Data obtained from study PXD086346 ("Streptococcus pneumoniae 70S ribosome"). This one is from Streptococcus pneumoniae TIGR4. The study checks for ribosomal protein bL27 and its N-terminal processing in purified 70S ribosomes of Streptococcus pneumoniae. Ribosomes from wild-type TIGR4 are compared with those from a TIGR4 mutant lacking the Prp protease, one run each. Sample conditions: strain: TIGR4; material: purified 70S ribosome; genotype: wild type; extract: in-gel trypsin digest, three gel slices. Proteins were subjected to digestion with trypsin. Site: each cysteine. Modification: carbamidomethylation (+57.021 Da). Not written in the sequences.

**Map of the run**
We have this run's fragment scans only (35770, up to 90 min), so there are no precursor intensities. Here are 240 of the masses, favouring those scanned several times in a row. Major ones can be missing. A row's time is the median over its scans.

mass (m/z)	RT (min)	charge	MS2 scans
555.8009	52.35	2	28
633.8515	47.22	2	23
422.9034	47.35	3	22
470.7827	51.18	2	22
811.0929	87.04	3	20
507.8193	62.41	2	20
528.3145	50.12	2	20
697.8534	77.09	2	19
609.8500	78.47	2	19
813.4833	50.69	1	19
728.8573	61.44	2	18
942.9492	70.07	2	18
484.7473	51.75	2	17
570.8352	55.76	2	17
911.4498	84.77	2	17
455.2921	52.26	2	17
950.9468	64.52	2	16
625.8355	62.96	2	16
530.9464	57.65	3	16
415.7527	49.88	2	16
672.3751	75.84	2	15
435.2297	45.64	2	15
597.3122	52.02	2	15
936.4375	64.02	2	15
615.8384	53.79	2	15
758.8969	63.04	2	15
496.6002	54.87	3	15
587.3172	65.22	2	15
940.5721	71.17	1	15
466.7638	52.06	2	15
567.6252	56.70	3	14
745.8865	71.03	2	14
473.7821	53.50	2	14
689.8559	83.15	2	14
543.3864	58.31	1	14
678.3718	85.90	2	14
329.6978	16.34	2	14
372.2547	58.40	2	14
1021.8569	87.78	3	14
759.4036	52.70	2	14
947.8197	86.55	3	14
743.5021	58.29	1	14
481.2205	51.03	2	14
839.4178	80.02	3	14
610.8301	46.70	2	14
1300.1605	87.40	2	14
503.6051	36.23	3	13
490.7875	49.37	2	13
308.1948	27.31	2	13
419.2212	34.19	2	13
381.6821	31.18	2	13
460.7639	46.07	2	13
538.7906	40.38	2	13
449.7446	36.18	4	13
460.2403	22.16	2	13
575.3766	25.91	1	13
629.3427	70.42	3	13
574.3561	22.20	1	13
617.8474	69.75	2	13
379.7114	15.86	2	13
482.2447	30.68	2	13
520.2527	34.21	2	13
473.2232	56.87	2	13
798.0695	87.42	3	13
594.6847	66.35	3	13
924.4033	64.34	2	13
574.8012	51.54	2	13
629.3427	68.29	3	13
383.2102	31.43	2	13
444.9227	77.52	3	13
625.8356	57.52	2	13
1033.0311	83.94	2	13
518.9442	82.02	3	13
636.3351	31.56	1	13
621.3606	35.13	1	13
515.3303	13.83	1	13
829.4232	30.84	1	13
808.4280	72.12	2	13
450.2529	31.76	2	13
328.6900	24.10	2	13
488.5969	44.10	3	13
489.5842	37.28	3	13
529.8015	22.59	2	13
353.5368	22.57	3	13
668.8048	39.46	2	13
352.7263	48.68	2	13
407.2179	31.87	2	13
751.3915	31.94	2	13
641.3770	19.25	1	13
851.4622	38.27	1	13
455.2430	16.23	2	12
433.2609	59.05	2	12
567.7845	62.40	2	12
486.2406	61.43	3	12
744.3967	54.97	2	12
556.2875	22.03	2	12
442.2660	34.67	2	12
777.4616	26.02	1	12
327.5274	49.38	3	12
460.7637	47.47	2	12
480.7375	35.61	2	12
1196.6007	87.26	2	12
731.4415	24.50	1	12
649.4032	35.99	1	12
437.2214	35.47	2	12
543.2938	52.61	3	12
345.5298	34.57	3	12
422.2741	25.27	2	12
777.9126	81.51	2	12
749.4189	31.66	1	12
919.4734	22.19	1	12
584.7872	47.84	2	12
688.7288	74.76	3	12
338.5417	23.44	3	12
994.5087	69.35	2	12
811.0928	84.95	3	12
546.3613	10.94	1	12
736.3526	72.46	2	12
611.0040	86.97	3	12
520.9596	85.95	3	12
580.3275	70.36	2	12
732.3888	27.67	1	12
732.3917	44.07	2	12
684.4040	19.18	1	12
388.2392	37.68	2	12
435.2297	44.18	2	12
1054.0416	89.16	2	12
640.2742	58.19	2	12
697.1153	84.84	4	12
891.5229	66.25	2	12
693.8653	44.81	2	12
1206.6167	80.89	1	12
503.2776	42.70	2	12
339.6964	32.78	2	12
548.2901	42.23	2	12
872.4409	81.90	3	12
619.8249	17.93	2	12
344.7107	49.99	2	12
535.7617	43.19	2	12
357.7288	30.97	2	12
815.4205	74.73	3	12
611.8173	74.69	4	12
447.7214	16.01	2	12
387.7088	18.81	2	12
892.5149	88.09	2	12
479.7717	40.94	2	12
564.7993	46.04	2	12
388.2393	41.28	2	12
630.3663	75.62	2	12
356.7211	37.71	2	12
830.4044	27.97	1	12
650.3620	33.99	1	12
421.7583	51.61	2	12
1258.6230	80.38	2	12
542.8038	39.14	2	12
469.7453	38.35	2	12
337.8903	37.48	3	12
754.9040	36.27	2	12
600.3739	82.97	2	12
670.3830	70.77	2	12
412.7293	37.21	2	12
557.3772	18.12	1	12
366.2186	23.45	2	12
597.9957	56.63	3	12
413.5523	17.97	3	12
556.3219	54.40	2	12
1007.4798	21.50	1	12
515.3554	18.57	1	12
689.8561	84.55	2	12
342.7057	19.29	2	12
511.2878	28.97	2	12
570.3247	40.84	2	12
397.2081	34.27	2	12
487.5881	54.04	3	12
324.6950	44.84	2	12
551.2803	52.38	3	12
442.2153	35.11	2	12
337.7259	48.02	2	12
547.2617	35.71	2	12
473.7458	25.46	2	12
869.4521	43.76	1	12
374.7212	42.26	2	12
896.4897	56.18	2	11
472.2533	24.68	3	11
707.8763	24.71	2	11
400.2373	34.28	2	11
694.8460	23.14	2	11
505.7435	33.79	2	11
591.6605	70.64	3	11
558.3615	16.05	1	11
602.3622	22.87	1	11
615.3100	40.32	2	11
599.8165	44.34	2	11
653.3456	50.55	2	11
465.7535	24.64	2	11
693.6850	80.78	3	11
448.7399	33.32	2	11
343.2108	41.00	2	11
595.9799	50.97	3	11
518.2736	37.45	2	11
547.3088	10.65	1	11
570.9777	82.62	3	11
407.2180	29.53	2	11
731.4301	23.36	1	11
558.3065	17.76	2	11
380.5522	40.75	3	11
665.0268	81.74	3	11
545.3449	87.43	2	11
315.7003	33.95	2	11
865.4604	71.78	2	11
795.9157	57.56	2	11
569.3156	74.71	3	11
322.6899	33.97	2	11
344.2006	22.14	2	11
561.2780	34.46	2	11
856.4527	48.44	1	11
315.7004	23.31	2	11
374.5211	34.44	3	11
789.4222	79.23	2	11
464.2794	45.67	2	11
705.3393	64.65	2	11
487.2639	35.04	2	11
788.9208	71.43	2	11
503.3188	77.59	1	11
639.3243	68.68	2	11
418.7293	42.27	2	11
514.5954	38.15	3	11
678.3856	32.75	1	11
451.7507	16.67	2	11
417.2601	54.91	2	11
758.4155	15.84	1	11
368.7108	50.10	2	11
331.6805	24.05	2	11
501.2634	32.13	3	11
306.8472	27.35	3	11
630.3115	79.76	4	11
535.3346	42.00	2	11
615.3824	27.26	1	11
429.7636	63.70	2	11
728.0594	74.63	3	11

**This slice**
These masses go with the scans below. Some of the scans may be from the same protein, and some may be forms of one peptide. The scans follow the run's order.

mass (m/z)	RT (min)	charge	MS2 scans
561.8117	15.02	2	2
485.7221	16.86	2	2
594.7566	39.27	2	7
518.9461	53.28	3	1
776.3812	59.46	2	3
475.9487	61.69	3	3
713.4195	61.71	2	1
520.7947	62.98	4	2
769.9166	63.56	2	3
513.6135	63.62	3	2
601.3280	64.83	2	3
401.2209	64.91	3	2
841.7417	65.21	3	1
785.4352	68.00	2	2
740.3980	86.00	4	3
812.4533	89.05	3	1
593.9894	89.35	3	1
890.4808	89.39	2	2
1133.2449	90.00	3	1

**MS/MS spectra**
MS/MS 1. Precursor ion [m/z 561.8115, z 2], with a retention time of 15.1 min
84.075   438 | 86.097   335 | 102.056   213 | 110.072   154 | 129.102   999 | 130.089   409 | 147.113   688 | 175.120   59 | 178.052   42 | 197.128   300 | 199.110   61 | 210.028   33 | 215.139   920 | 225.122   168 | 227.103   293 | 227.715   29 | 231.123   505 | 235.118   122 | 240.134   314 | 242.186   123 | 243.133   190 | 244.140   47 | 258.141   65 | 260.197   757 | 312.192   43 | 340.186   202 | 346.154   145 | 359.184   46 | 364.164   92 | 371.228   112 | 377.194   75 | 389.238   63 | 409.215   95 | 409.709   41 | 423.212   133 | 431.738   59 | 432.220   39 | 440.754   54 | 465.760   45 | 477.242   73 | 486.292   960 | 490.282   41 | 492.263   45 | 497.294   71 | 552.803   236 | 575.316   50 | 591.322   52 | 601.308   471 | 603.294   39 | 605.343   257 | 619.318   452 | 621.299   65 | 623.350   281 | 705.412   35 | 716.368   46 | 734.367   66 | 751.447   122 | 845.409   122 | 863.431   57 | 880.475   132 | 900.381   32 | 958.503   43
What each peak is: {"129.102": "y(1)-H2O+", "486.292": "y(4)+", "215.139": "a(2)+", "260.197": "y(2)+", "147.113": "y(1)+", "619.318": "b(5)-H2O+", "86.097": "immonium L/I", "227.103": "internal PE", "623.350": "y(5)+", "605.343": "y(5)-H2O+", "552.803": "parent-H2O++", "102.056": "a(1)+", "340.186": "internal PEI", "243.133": "b(2)+", "225.122": "b(2)-H2O+", "110.072": "immonium H", "346.154": "internal HPE-H2O", "423.212": "b(7)-H2O++", "880.475": "y(7)+", "242.186": "y(2)-H2O+", "235.118": "internal HP", "845.409": "b(7)-H2O+", "751.447": "y(6)+", "371.228": "y(3)-H2O+", "364.164": "internal HPE", "477.242": "internal HPEI", "497.294": "y(8)++", "389.238": "y(3)+", "431.738": "y(7)-H2O++", "863.431": "b(7)+", "440.754": "y(7)++", "359.184": "b(6)-NH3++", "716.368": "b(6)-H2O+", "958.503": "b(8)-H2O+", "432.220": "b(7)++"}
Matches:
- ELEKHPEIK: firm

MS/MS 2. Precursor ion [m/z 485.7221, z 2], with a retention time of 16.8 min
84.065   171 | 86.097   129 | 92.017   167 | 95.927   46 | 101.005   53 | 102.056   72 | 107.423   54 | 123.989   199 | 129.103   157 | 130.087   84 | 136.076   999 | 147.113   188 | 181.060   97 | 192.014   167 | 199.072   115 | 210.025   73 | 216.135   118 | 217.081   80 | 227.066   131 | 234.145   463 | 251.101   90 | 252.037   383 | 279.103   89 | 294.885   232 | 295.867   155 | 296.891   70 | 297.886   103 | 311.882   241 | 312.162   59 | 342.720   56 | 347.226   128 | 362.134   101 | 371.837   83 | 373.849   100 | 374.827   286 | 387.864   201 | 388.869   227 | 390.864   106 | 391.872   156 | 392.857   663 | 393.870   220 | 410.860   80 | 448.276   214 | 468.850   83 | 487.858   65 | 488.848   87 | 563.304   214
What each peak is: {"136.076": "immonium Y", "234.145": "y(2)+", "448.276": "y(4)+", "563.304": "y(5)+", "147.113": "y(1)+", "129.103": "y(1)-H2O+", "227.066": "b(2)-H2O+", "86.097": "immonium L/I", "347.226": "y(3)+", "216.135": "y(2)-H2O+", "130.087": "y(1)-NH3+", "217.081": "a(2)+", "102.056": "a(1)+"}
Matches:
- EDYDTLSK: firm

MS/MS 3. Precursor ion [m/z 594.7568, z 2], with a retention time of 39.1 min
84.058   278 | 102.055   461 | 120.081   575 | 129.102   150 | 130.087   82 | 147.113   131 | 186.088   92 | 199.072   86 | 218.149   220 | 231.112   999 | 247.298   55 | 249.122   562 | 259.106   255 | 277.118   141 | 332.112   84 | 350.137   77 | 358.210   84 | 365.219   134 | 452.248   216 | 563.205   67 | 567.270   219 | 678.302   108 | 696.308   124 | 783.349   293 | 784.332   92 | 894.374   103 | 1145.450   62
What each peak is: {"120.081": "immonium F", "249.122": "a(2)+", "102.055": "a(1)+", "783.349": "y(7)+", "259.106": "b(2)-H2O+", "218.149": "y(2)+", "567.270": "y(5)+", "452.248": "y(4)+", "129.102": "y(1)-H2O+", "277.118": "b(2)+", "365.219": "y(3)+", "147.113": "y(1)+", "696.308": "y(6)+", "678.302": "y(6)-H2O+", "894.374": "y(8)-H2O+", "130.087": "y(1)-NH3+"}
Matches:
- EFESEDSFAK: firm

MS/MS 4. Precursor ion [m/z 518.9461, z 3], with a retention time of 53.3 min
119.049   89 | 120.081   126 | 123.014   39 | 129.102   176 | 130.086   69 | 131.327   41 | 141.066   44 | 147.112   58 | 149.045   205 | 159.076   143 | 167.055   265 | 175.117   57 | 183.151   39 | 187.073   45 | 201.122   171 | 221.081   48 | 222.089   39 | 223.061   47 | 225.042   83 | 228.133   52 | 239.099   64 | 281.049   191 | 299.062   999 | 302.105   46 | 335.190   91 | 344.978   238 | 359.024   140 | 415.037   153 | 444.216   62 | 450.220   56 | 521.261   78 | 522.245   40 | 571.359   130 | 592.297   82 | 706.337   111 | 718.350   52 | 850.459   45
What each peak is: {"129.102": "y(1)-H2O+", "571.359": "b(5)-H2O+", "120.081": "immonium F", "706.337": "y(7)+", "335.190": "y(3)+", "592.297": "y(6)+", "521.261": "y(5)+", "130.086": "y(1)-NH3+", "147.112": "y(1)+", "450.220": "y(4)+"}
Matches:
- KVLFTM(+15.99)INAADTSK: good

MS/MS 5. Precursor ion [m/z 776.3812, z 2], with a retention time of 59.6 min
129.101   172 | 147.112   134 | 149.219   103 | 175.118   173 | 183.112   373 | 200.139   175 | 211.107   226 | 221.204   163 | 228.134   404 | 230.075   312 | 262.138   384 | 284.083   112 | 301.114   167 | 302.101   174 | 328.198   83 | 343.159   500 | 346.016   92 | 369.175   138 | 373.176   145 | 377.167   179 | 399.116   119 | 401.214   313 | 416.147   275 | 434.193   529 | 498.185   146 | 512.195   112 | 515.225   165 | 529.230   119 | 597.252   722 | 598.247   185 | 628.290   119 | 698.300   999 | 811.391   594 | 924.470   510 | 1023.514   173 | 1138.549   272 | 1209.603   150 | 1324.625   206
What each peak is: {"698.300": "y(6)+", "597.252": "y(5)+", "811.391": "y(7)+", "434.193": "y(4)+", "924.470": "y(8)+", "343.159": "b(3)+", "228.134": "b(2)+", "262.138": "y(2)+", "230.075": "internal ND", "1138.549": "y(10)+", "211.107": "b(2)-NH3+", "1324.625": "y(12)+", "377.167": "y(3)+", "200.139": "a(2)+", "302.101": "internal DAD", "129.101": "y(1)-H2O+", "301.114": "internal NDA", "1209.603": "y(11)+", "147.112": "y(1)+", "628.290": "b(6)+", "529.230": "b(5)+", "512.195": "b(5)-NH3+"}
Matches:
- INDADVIITYGDDK: firm

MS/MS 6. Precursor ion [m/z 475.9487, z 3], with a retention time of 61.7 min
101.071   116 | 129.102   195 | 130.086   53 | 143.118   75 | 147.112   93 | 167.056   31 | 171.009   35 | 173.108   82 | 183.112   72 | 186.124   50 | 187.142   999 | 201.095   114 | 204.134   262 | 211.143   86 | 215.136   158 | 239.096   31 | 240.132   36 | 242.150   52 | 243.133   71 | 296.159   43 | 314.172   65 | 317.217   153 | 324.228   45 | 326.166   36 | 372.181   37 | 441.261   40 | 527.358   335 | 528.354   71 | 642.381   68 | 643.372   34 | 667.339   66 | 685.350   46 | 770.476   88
What each peak is: {"187.142": "a(2)+", "527.358": "y(5)+", "204.134": "y(2)+", "129.102": "y(1)-H2O+", "215.136": "b(2)+", "317.217": "y(3)+", "101.071": "immonium Q", "147.112": "y(1)+", "770.476": "y(7)+", "211.143": "internal PL", "243.133": "internal LE", "642.381": "y(6)+", "314.172": "internal LEA", "130.086": "y(1)-NH3+", "242.150": "internal LQ", "186.124": "y(2)-H2O+", "324.228": "internal PLL", "296.159": "internal LEA-H2O", "441.261": "y(8)-NH3++", "326.166": "b(3)-H2O+"}
Matches:
- TLEALQKDPLLGK: tentative
- TIEALQKDPLLGK: tentative

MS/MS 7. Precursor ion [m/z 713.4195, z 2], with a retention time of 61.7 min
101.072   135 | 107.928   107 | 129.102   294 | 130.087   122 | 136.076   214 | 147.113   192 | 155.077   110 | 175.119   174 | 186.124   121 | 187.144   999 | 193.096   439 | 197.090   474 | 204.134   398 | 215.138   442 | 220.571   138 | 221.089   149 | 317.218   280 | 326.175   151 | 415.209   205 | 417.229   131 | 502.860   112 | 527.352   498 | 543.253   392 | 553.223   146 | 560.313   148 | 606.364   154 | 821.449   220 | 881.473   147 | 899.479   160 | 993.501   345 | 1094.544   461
What each peak is: {"187.144": "a(2)+", "527.352": "y(5)+", "215.138": "b(2)+", "204.134": "y(2)+", "129.102": "y(1)-H2O+", "317.218": "y(3)+", "147.113": "y(1)+", "899.479": "b(8)+", "326.175": "b(3)-H2O+", "881.473": "b(8)-H2O+", "101.072": "immonium Q", "130.087": "y(1)-NH3+", "186.124": "y(2)-H2O+"}
Matches:
- TLEALQKDPLLGK: tentative
- TIEALQKDPLLGK: tentative

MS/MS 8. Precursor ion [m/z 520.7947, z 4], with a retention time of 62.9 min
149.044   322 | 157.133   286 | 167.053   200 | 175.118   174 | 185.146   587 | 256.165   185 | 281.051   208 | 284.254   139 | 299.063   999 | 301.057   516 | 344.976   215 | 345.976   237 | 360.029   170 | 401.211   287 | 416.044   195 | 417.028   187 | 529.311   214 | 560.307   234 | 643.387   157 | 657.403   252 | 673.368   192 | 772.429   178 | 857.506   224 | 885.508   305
What each peak is: {"885.508": "y(7)+", "401.211": "y(3)+", "657.403": "y(5)+", "529.311": "y(4)+", "772.429": "y(6)+", "175.118": "y(1)+"}
Matches:
- IVLDHAFGQTILDKKPER: good

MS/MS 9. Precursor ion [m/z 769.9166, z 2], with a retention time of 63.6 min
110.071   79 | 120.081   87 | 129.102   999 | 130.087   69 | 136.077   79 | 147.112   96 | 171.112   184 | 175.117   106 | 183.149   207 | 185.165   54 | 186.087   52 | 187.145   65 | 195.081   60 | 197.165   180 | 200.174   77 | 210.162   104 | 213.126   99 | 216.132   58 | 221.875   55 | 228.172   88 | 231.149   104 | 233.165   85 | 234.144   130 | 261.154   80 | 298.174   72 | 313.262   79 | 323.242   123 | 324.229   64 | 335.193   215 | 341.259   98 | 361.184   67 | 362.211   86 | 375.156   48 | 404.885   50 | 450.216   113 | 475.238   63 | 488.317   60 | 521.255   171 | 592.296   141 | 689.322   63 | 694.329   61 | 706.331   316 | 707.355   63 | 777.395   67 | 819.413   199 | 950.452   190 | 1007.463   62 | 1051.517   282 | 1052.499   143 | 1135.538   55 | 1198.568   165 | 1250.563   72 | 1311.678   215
Compared with scan 4, the neutral mass is about 16.00 Da lighter. Recurring here: scan 4's y(1)+, y(3)+, y(4)+, y(5)+, y(6)+ and y(7)+.
What each peak is: {"129.102": "y(1)-H2O+", "706.331": "y(7)+", "1051.517": "y(10)+", "335.193": "y(3)+", "1311.678": "y(12)+", "819.413": "y(8)+", "950.452": "y(9)+", "521.255": "y(5)+", "1198.568": "y(11)+", "592.296": "y(6)+", "234.144": "y(2)+", "323.242": "b(3)-H2O+", "450.216": "y(4)+", "210.162": "b(2)-H2O+", "341.259": "b(3)+", "147.112": "y(1)+", "228.172": "b(2)+", "120.081": "immonium F", "313.262": "a(3)+", "200.174": "a(2)+", "130.087": "y(1)-NH3+", "324.229": "b(3)-NH3+", "689.322": "y(7)-NH3+", "488.317": "b(4)+", "216.132": "y(2)-H2O+", "186.087": "internal NA"}
Matches:
- KVLFTMINAADTSK: firm

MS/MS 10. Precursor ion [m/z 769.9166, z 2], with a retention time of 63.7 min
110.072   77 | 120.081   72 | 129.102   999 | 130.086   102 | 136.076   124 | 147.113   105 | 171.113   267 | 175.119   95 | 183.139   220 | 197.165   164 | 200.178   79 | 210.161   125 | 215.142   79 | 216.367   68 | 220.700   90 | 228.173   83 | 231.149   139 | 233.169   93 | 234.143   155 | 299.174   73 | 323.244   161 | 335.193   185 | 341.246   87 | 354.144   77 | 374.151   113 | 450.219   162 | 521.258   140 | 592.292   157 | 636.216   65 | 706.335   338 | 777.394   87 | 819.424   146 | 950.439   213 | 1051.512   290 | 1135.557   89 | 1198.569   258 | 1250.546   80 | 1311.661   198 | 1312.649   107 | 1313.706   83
The same precursor as scan 9 and at about the same time. Shared peaks include scan 9's y(4)+, y(5)+, y(6)+, y(7)+, y(8)+, y(10)+, y(11)+ and y(12)+.
What each peak is: {"129.102": "y(1)-H2O+", "706.335": "y(7)+", "1051.512": "y(10)+", "1198.569": "y(11)+", "1311.661": "y(12)+", "335.193": "y(3)+", "450.219": "y(4)+", "323.244": "b(3)-H2O+", "592.292": "y(6)+", "234.143": "y(2)+", "819.424": "y(8)+", "521.258": "y(5)+", "210.161": "b(2)-H2O+", "147.113": "y(1)+", "130.086": "y(1)-NH3+", "228.173": "b(2)+", "200.178": "a(2)+", "299.174": "internal INA", "120.081": "immonium F"}
Matches:
- KVLFTMINAADTSK: firm

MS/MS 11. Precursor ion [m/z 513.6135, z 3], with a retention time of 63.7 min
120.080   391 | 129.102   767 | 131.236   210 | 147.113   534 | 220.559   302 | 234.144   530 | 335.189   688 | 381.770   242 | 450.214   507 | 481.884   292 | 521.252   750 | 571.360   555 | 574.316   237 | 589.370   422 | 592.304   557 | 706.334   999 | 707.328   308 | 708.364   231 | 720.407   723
The same neutral mass as scan 9, at another charge and at about the same time. Recurring here: scan 9's y(1)+, y(2)+, y(3)+, y(4)+, y(5)+ and y(7)+.
What each peak is: {"706.334": "y(7)+", "129.102": "y(1)-H2O+", "521.252": "y(5)+", "720.407": "b(6)+", "335.189": "y(3)+", "571.360": "b(5)-H2O+", "147.113": "y(1)+", "234.144": "y(2)+", "450.214": "y(4)+", "589.370": "b(5)+", "120.080": "immonium F"}
Matches:
- KVLFTMINAADTSK: firm

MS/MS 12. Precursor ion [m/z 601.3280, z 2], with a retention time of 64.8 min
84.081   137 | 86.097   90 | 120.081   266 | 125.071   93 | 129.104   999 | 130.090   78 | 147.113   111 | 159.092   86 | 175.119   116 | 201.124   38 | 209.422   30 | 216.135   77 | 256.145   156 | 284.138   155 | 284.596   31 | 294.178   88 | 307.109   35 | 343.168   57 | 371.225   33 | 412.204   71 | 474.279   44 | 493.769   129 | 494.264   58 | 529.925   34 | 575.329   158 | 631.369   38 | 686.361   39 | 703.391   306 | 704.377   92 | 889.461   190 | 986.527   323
What each peak is: {"986.527": "y(7)+", "703.391": "y(5)+", "889.461": "y(6)+", "575.329": "y(4)+", "84.081": "immonium K-NH3", "493.769": "y(7)++", "175.119": "y(1)+", "86.097": "immonium L/I", "159.092": "immonium W", "216.135": "b(2)+", "474.279": "y(3)+", "686.361": "y(5)-NH3+"}
Matches:
- SKPWQTLWR: firm

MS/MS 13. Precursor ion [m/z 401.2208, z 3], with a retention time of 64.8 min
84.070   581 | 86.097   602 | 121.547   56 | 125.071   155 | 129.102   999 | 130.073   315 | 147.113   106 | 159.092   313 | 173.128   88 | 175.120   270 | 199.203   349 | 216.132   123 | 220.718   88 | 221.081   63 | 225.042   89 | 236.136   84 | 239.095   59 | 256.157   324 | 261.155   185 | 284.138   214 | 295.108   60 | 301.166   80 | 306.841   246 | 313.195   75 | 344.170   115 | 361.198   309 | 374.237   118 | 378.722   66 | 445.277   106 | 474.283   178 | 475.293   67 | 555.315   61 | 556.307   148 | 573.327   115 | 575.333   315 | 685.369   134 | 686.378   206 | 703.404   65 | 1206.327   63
The same neutral mass as scan 12, at another charge and at about the same time. The peaks in common include that scan's b(2)+, y(1)+, y(3)+ and y(4)+.
What each peak is: {"86.097": "immonium L/I", "575.333": "y(4)+", "159.092": "immonium W", "361.198": "y(2)+", "175.120": "y(1)+", "474.283": "y(3)+", "685.369": "y(5)-H2O+", "216.132": "b(2)+", "344.170": "y(2)-NH3+"}
Matches:
- SKPWQTLWR: firm

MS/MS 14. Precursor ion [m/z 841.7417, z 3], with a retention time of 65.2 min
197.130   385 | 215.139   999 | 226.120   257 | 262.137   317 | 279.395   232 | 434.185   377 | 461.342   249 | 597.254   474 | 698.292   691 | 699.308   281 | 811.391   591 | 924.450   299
Compared with scan 5, the neutral mass is about 971.46 Da heavier. Shared peaks include scan 5's y(2)+, y(4)+, y(5)+, y(6)+, y(7)+ and y(8)+.
What each peak is: {"215.139": "a(2)+", "698.292": "y(6)+", "811.391": "y(7)+", "597.254": "y(5)+", "434.185": "y(4)+", "262.137": "y(2)+", "924.450": "y(8)+"}
Matches:
- EISAEEANKINDADVIITYGDDK: good

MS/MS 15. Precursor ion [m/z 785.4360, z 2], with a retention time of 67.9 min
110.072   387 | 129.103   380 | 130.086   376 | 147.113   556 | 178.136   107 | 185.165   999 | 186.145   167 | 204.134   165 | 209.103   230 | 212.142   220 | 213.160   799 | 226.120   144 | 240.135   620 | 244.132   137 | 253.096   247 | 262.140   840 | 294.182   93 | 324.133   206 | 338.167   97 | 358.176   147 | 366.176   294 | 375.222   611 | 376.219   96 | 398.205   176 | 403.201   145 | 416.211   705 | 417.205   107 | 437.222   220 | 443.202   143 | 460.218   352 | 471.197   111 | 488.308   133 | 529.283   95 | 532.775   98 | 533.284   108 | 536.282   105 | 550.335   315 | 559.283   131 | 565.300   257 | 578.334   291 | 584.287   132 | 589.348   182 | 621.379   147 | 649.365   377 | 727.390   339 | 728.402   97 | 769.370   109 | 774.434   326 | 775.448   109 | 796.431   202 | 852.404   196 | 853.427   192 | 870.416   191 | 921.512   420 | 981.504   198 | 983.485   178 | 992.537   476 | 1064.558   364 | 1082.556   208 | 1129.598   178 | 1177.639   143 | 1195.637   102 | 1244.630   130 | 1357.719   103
Relative to scan 8, the neutral mass is about 510.29 Da lighter. Moved by the same mass: that scan's y(5)+ to 147.113 (y(1)+ here), y(6)+ to 262.140 (y(2)+ here), y(7)+ to 375.222 (y(3)+ here).
What each peak is: {"185.165": "a(2)+", "262.140": "y(2)+", "213.160": "b(2)+", "375.222": "y(3)+", "147.113": "y(1)+", "992.537": "y(9)+", "921.512": "y(8)+", "110.072": "immonium H", "129.103": "y(1)-H2O+", "649.365": "b(6)+", "130.086": "y(1)-NH3+", "1064.558": "b(10)-H2O+", "774.434": "y(7)+", "550.335": "a(5)+", "366.176": "internal LDH", "578.334": "b(5)+", "565.300": "y(10)++", "209.103": "internal HA", "1082.556": "b(10)+", "796.431": "b(7)+", "981.504": "b(9)+", "589.348": "y(5)+", "1129.598": "y(10)+", "1177.639": "b(11)-H2O+", "244.132": "y(2)-H2O+", "488.308": "y(4)+", "1244.630": "y(11)+", "471.197": "internal DHAF", "1357.719": "y(12)+", "1195.637": "b(11)+", "532.775": "b(10)-H2O++"}
Matches:
- IVLDHAFGQTILDK: firm

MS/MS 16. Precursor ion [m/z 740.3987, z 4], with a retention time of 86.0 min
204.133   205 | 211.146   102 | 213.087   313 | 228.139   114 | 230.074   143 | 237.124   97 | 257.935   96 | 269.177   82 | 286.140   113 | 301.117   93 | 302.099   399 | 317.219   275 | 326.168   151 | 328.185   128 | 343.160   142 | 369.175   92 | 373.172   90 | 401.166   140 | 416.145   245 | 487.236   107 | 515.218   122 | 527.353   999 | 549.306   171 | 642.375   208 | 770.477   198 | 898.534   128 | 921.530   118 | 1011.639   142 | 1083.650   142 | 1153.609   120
What each peak is: {"527.353": "y(5)+", "302.099": "internal DAD", "213.087": "internal DP", "317.219": "y(3)+", "642.375": "y(6)+", "204.133": "y(2)+", "770.477": "y(7)+", "326.168": "internal DPL", "1011.639": "y(9)+", "343.160": "b(3)+", "401.166": "internal DADV", "328.185": "internal DVI", "898.534": "y(8)+", "228.139": "b(2)+", "286.140": "internal ADV", "211.146": "internal PL"}
Matches:
- INDADVIITYGDDKTLEALQKDPLLGK: tentative
- INDADVIITYGDDKTIEALQKDPLLGK: tentative

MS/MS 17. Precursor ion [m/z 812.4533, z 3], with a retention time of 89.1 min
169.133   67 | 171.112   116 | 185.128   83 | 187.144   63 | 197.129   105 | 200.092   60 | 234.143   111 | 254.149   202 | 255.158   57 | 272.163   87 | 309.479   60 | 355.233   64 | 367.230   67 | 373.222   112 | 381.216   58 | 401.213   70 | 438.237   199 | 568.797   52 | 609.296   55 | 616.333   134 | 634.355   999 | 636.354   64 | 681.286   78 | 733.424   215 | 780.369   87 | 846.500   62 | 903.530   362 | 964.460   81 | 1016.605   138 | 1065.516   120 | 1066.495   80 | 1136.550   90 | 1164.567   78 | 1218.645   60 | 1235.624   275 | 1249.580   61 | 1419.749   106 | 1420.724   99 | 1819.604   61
What each peak is: {"634.355": "y(6)+", "903.530": "y(9)+", "1235.624": "b(12)+", "733.424": "y(7)+", "254.149": "b(3)-H2O+", "438.237": "y(4)+", "1016.605": "y(10)+", "616.333": "y(6)-H2O+", "1065.516": "b(10)+", "171.112": "b(2)+", "234.143": "y(2)+", "1419.749": "b(14)+", "197.129": "internal VP", "272.163": "b(3)+", "185.128": "internal IA", "1164.567": "b(11)+", "367.230": "b(4)-H2O+", "169.133": "internal VP-CO", "355.233": "internal VALA", "846.500": "y(8)+", "381.216": "y(3)+", "609.296": "b(12)-H2O++"}
Matches:
- VATIAWGNHDVALALGIVPVGFSK: firm

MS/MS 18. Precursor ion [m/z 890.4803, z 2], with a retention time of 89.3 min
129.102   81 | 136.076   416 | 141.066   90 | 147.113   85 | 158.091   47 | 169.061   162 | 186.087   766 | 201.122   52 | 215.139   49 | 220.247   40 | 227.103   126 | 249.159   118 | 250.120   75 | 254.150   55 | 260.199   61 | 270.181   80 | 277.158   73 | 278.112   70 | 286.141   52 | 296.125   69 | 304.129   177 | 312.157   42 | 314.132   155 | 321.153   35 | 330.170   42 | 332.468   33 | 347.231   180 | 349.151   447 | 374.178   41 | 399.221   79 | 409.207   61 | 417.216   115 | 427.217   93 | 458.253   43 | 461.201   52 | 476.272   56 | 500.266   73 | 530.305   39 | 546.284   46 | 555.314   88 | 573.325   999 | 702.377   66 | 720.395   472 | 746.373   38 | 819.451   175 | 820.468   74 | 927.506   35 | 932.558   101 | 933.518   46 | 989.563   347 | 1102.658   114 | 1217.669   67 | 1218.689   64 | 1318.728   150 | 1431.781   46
What each peak is: {"573.325": "y(5)+", "186.087": "b(2)+", "720.395": "y(6)+", "349.151": "b(3)+", "136.076": "immonium Y", "989.563": "y(9)+", "347.231": "y(3)+", "819.451": "y(7)+", "169.061": "b(2)-NH3+", "1318.728": "y(12)+", "227.103": "internal PE", "1102.658": "y(10)+", "932.558": "y(8)+", "427.217": "internal PESL", "555.314": "y(5)-H2O+", "147.113": "y(1)+", "129.102": "y(1)-H2O+", "270.181": "internal GLV", "250.120": "internal NY-CO", "278.112": "internal NY", "1217.669": "y(11)+", "702.377": "y(6)-H2O+", "260.199": "y(2)+", "476.272": "y(4)+", "461.201": "internal FPES", "201.122": "internal SL", "286.141": "internal DLG", "215.139": "internal LT", "158.091": "a(2)+", "1431.781": "y(13)+", "458.253": "y(4)-H2O+", "321.153": "a(3)+"}
Matches:
- ANYLTDLGLVFPESLK: firm

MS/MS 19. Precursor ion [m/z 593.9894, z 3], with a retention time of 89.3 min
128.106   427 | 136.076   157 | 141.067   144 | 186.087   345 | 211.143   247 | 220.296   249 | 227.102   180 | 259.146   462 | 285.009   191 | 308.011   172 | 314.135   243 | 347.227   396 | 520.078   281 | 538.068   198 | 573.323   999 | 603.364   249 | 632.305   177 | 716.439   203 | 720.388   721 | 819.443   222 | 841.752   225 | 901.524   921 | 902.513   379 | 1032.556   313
Same neutral mass as scan 18, in a different charge state and at about the same time. Shared peaks include scan 18's b(2)+, y(3)+, y(5)+ and y(6)+.
What each peak is: {"573.323": "y(5)+", "720.388": "y(6)+", "347.227": "y(3)+", "186.087": "b(2)+", "314.135": "internal PES", "136.076": "immonium Y"}
Matches:
- ANYLTDLGLVFPESLK: good

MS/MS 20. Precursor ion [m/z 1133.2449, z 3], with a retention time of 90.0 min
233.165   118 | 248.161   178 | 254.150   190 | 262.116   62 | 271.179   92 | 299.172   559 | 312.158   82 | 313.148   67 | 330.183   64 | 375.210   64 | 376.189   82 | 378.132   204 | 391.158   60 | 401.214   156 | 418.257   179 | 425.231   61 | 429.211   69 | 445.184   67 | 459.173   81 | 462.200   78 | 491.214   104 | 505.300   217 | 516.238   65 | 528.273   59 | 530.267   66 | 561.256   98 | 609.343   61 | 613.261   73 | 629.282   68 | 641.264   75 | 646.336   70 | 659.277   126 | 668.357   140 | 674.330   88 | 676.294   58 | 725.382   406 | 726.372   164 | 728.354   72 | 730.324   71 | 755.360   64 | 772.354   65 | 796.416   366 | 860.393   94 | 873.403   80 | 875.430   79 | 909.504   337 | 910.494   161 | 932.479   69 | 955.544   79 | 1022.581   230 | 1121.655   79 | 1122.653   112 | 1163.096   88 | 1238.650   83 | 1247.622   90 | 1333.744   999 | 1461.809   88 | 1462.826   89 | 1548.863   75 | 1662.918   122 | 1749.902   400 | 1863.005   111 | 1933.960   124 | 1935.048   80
What each peak is: {"1333.744": "y(13)+", "299.172": "b(3)+", "725.382": "y(7)+", "796.416": "y(8)+", "909.504": "y(9)+", "1022.581": "y(10)+", "505.300": "y(5)+", "378.132": "internal FDD", "248.161": "y(2)+", "668.357": "y(6)+", "659.277": "b(6)-NH3+", "1662.918": "y(16)+", "1863.005": "y(18)+", "491.214": "internal LFDD", "561.256": "b(5)+", "271.179": "a(3)+", "1461.809": "y(14)+", "1238.650": "y(24)-H2O++", "312.158": "internal PDV", "376.189": "internal LFD", "459.173": "internal DDLD", "1121.655": "y(11)+", "462.200": "internal NFEA", "1548.863": "y(15)+", "429.211": "b(4)-NH3+", "772.354": "b(7)-NH3+", "391.158": "internal NFE", "676.294": "b(6)+"}
Matches:
- ANLFDDLDGLNFEAISNSKPDVILAGYSGITK: firm

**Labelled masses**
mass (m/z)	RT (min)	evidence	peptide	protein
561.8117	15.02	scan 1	ELEKHPEIK	Iron-compound ABC transporter, iron compound-binding protein (A0A0H2UPT5)
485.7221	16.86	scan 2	EDYDTLSK	Iron-compound ABC transporter, iron compound-binding protein (A0A0H2UPT5)
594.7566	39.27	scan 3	EFESEDSFAK	Iron-compound ABC transporter, iron compound-binding protein (A0A0H2UPT5)
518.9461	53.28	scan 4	KVLFTM(+15.99)INAADTSK	Iron-compound ABC transporter, iron compound-binding protein (A0A0H2UPT5)
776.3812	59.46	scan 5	INDADVIITYGDDK	Iron-compound ABC transporter, iron compound-binding protein (A0A0H2UPT5)
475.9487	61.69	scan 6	TLEALQKDPLLGK (I or L uncertain)	Iron-compound ABC transporter, iron compound-binding protein (A0A0H2UPT5)
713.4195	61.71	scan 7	TLEALQKDPLLGK (I or L uncertain)	Iron-compound ABC transporter, iron compound-binding protein (A0A0H2UPT5)
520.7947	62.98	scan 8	IVLDHAFGQTILDKKPER	Iron-compound ABC transporter, iron compound-binding protein (A0A0H2UPT5)
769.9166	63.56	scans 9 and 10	KVLFTMINAADTSK	Iron-compound ABC transporter, iron compound-binding protein (A0A0H2UPT5)
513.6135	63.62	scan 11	KVLFTMINAADTSK	Iron-compound ABC transporter, iron compound-binding protein (A0A0H2UPT5)
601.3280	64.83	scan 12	SKPWQTLWR	Iron-compound ABC transporter, iron compound-binding protein (A0A0H2UPT5)
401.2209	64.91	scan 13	SKPWQTLWR	Iron-compound ABC transporter, iron compound-binding protein (A0A0H2UPT5)
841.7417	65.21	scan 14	EISAEEANKINDADVIITYGDDK	Iron-compound ABC transporter, iron compound-binding protein (A0A0H2UPT5)
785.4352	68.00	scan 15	IVLDHAFGQTILDK	Iron-compound ABC transporter, iron compound-binding protein (A0A0H2UPT5)
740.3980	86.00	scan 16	INDADVIITYGDDKTLEALQKDPLLGK (I or L uncertain)	Iron-compound ABC transporter, iron compound-binding protein (A0A0H2UPT5)
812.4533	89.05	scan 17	VATIAWGNHDVALALGIVPVGFSK	Iron-compound ABC transporter, iron compound-binding protein (A0A0H2UPT5)
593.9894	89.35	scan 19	ANYLTDLGLVFPESLK	Iron-compound ABC transporter, iron compound-binding protein (A0A0H2UPT5)
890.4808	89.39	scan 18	ANYLTDLGLVFPESLK	Iron-compound ABC transporter, iron compound-binding protein (A0A0H2UPT5)
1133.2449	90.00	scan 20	ANLFDDLDGLNFEAISNSKPDVILAGYSGITK	Iron-compound ABC transporter, iron compound-binding protein (A0A0H2UPT5)

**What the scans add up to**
- Scans 1, 2, 3, 4, 5, 6, 7, 8, 9, 10, 11, 12, 13, 14, 15, 16, 17, 18, 19 and 20: 14 peptides of Iron-compound ABC transporter, iron compound-binding protein (SP_1032, A0A0H2UPT5). These scans cover residues 40-81, 107-146, 155-163, 193-201, 208-221 and 232-293 of its 341 residues.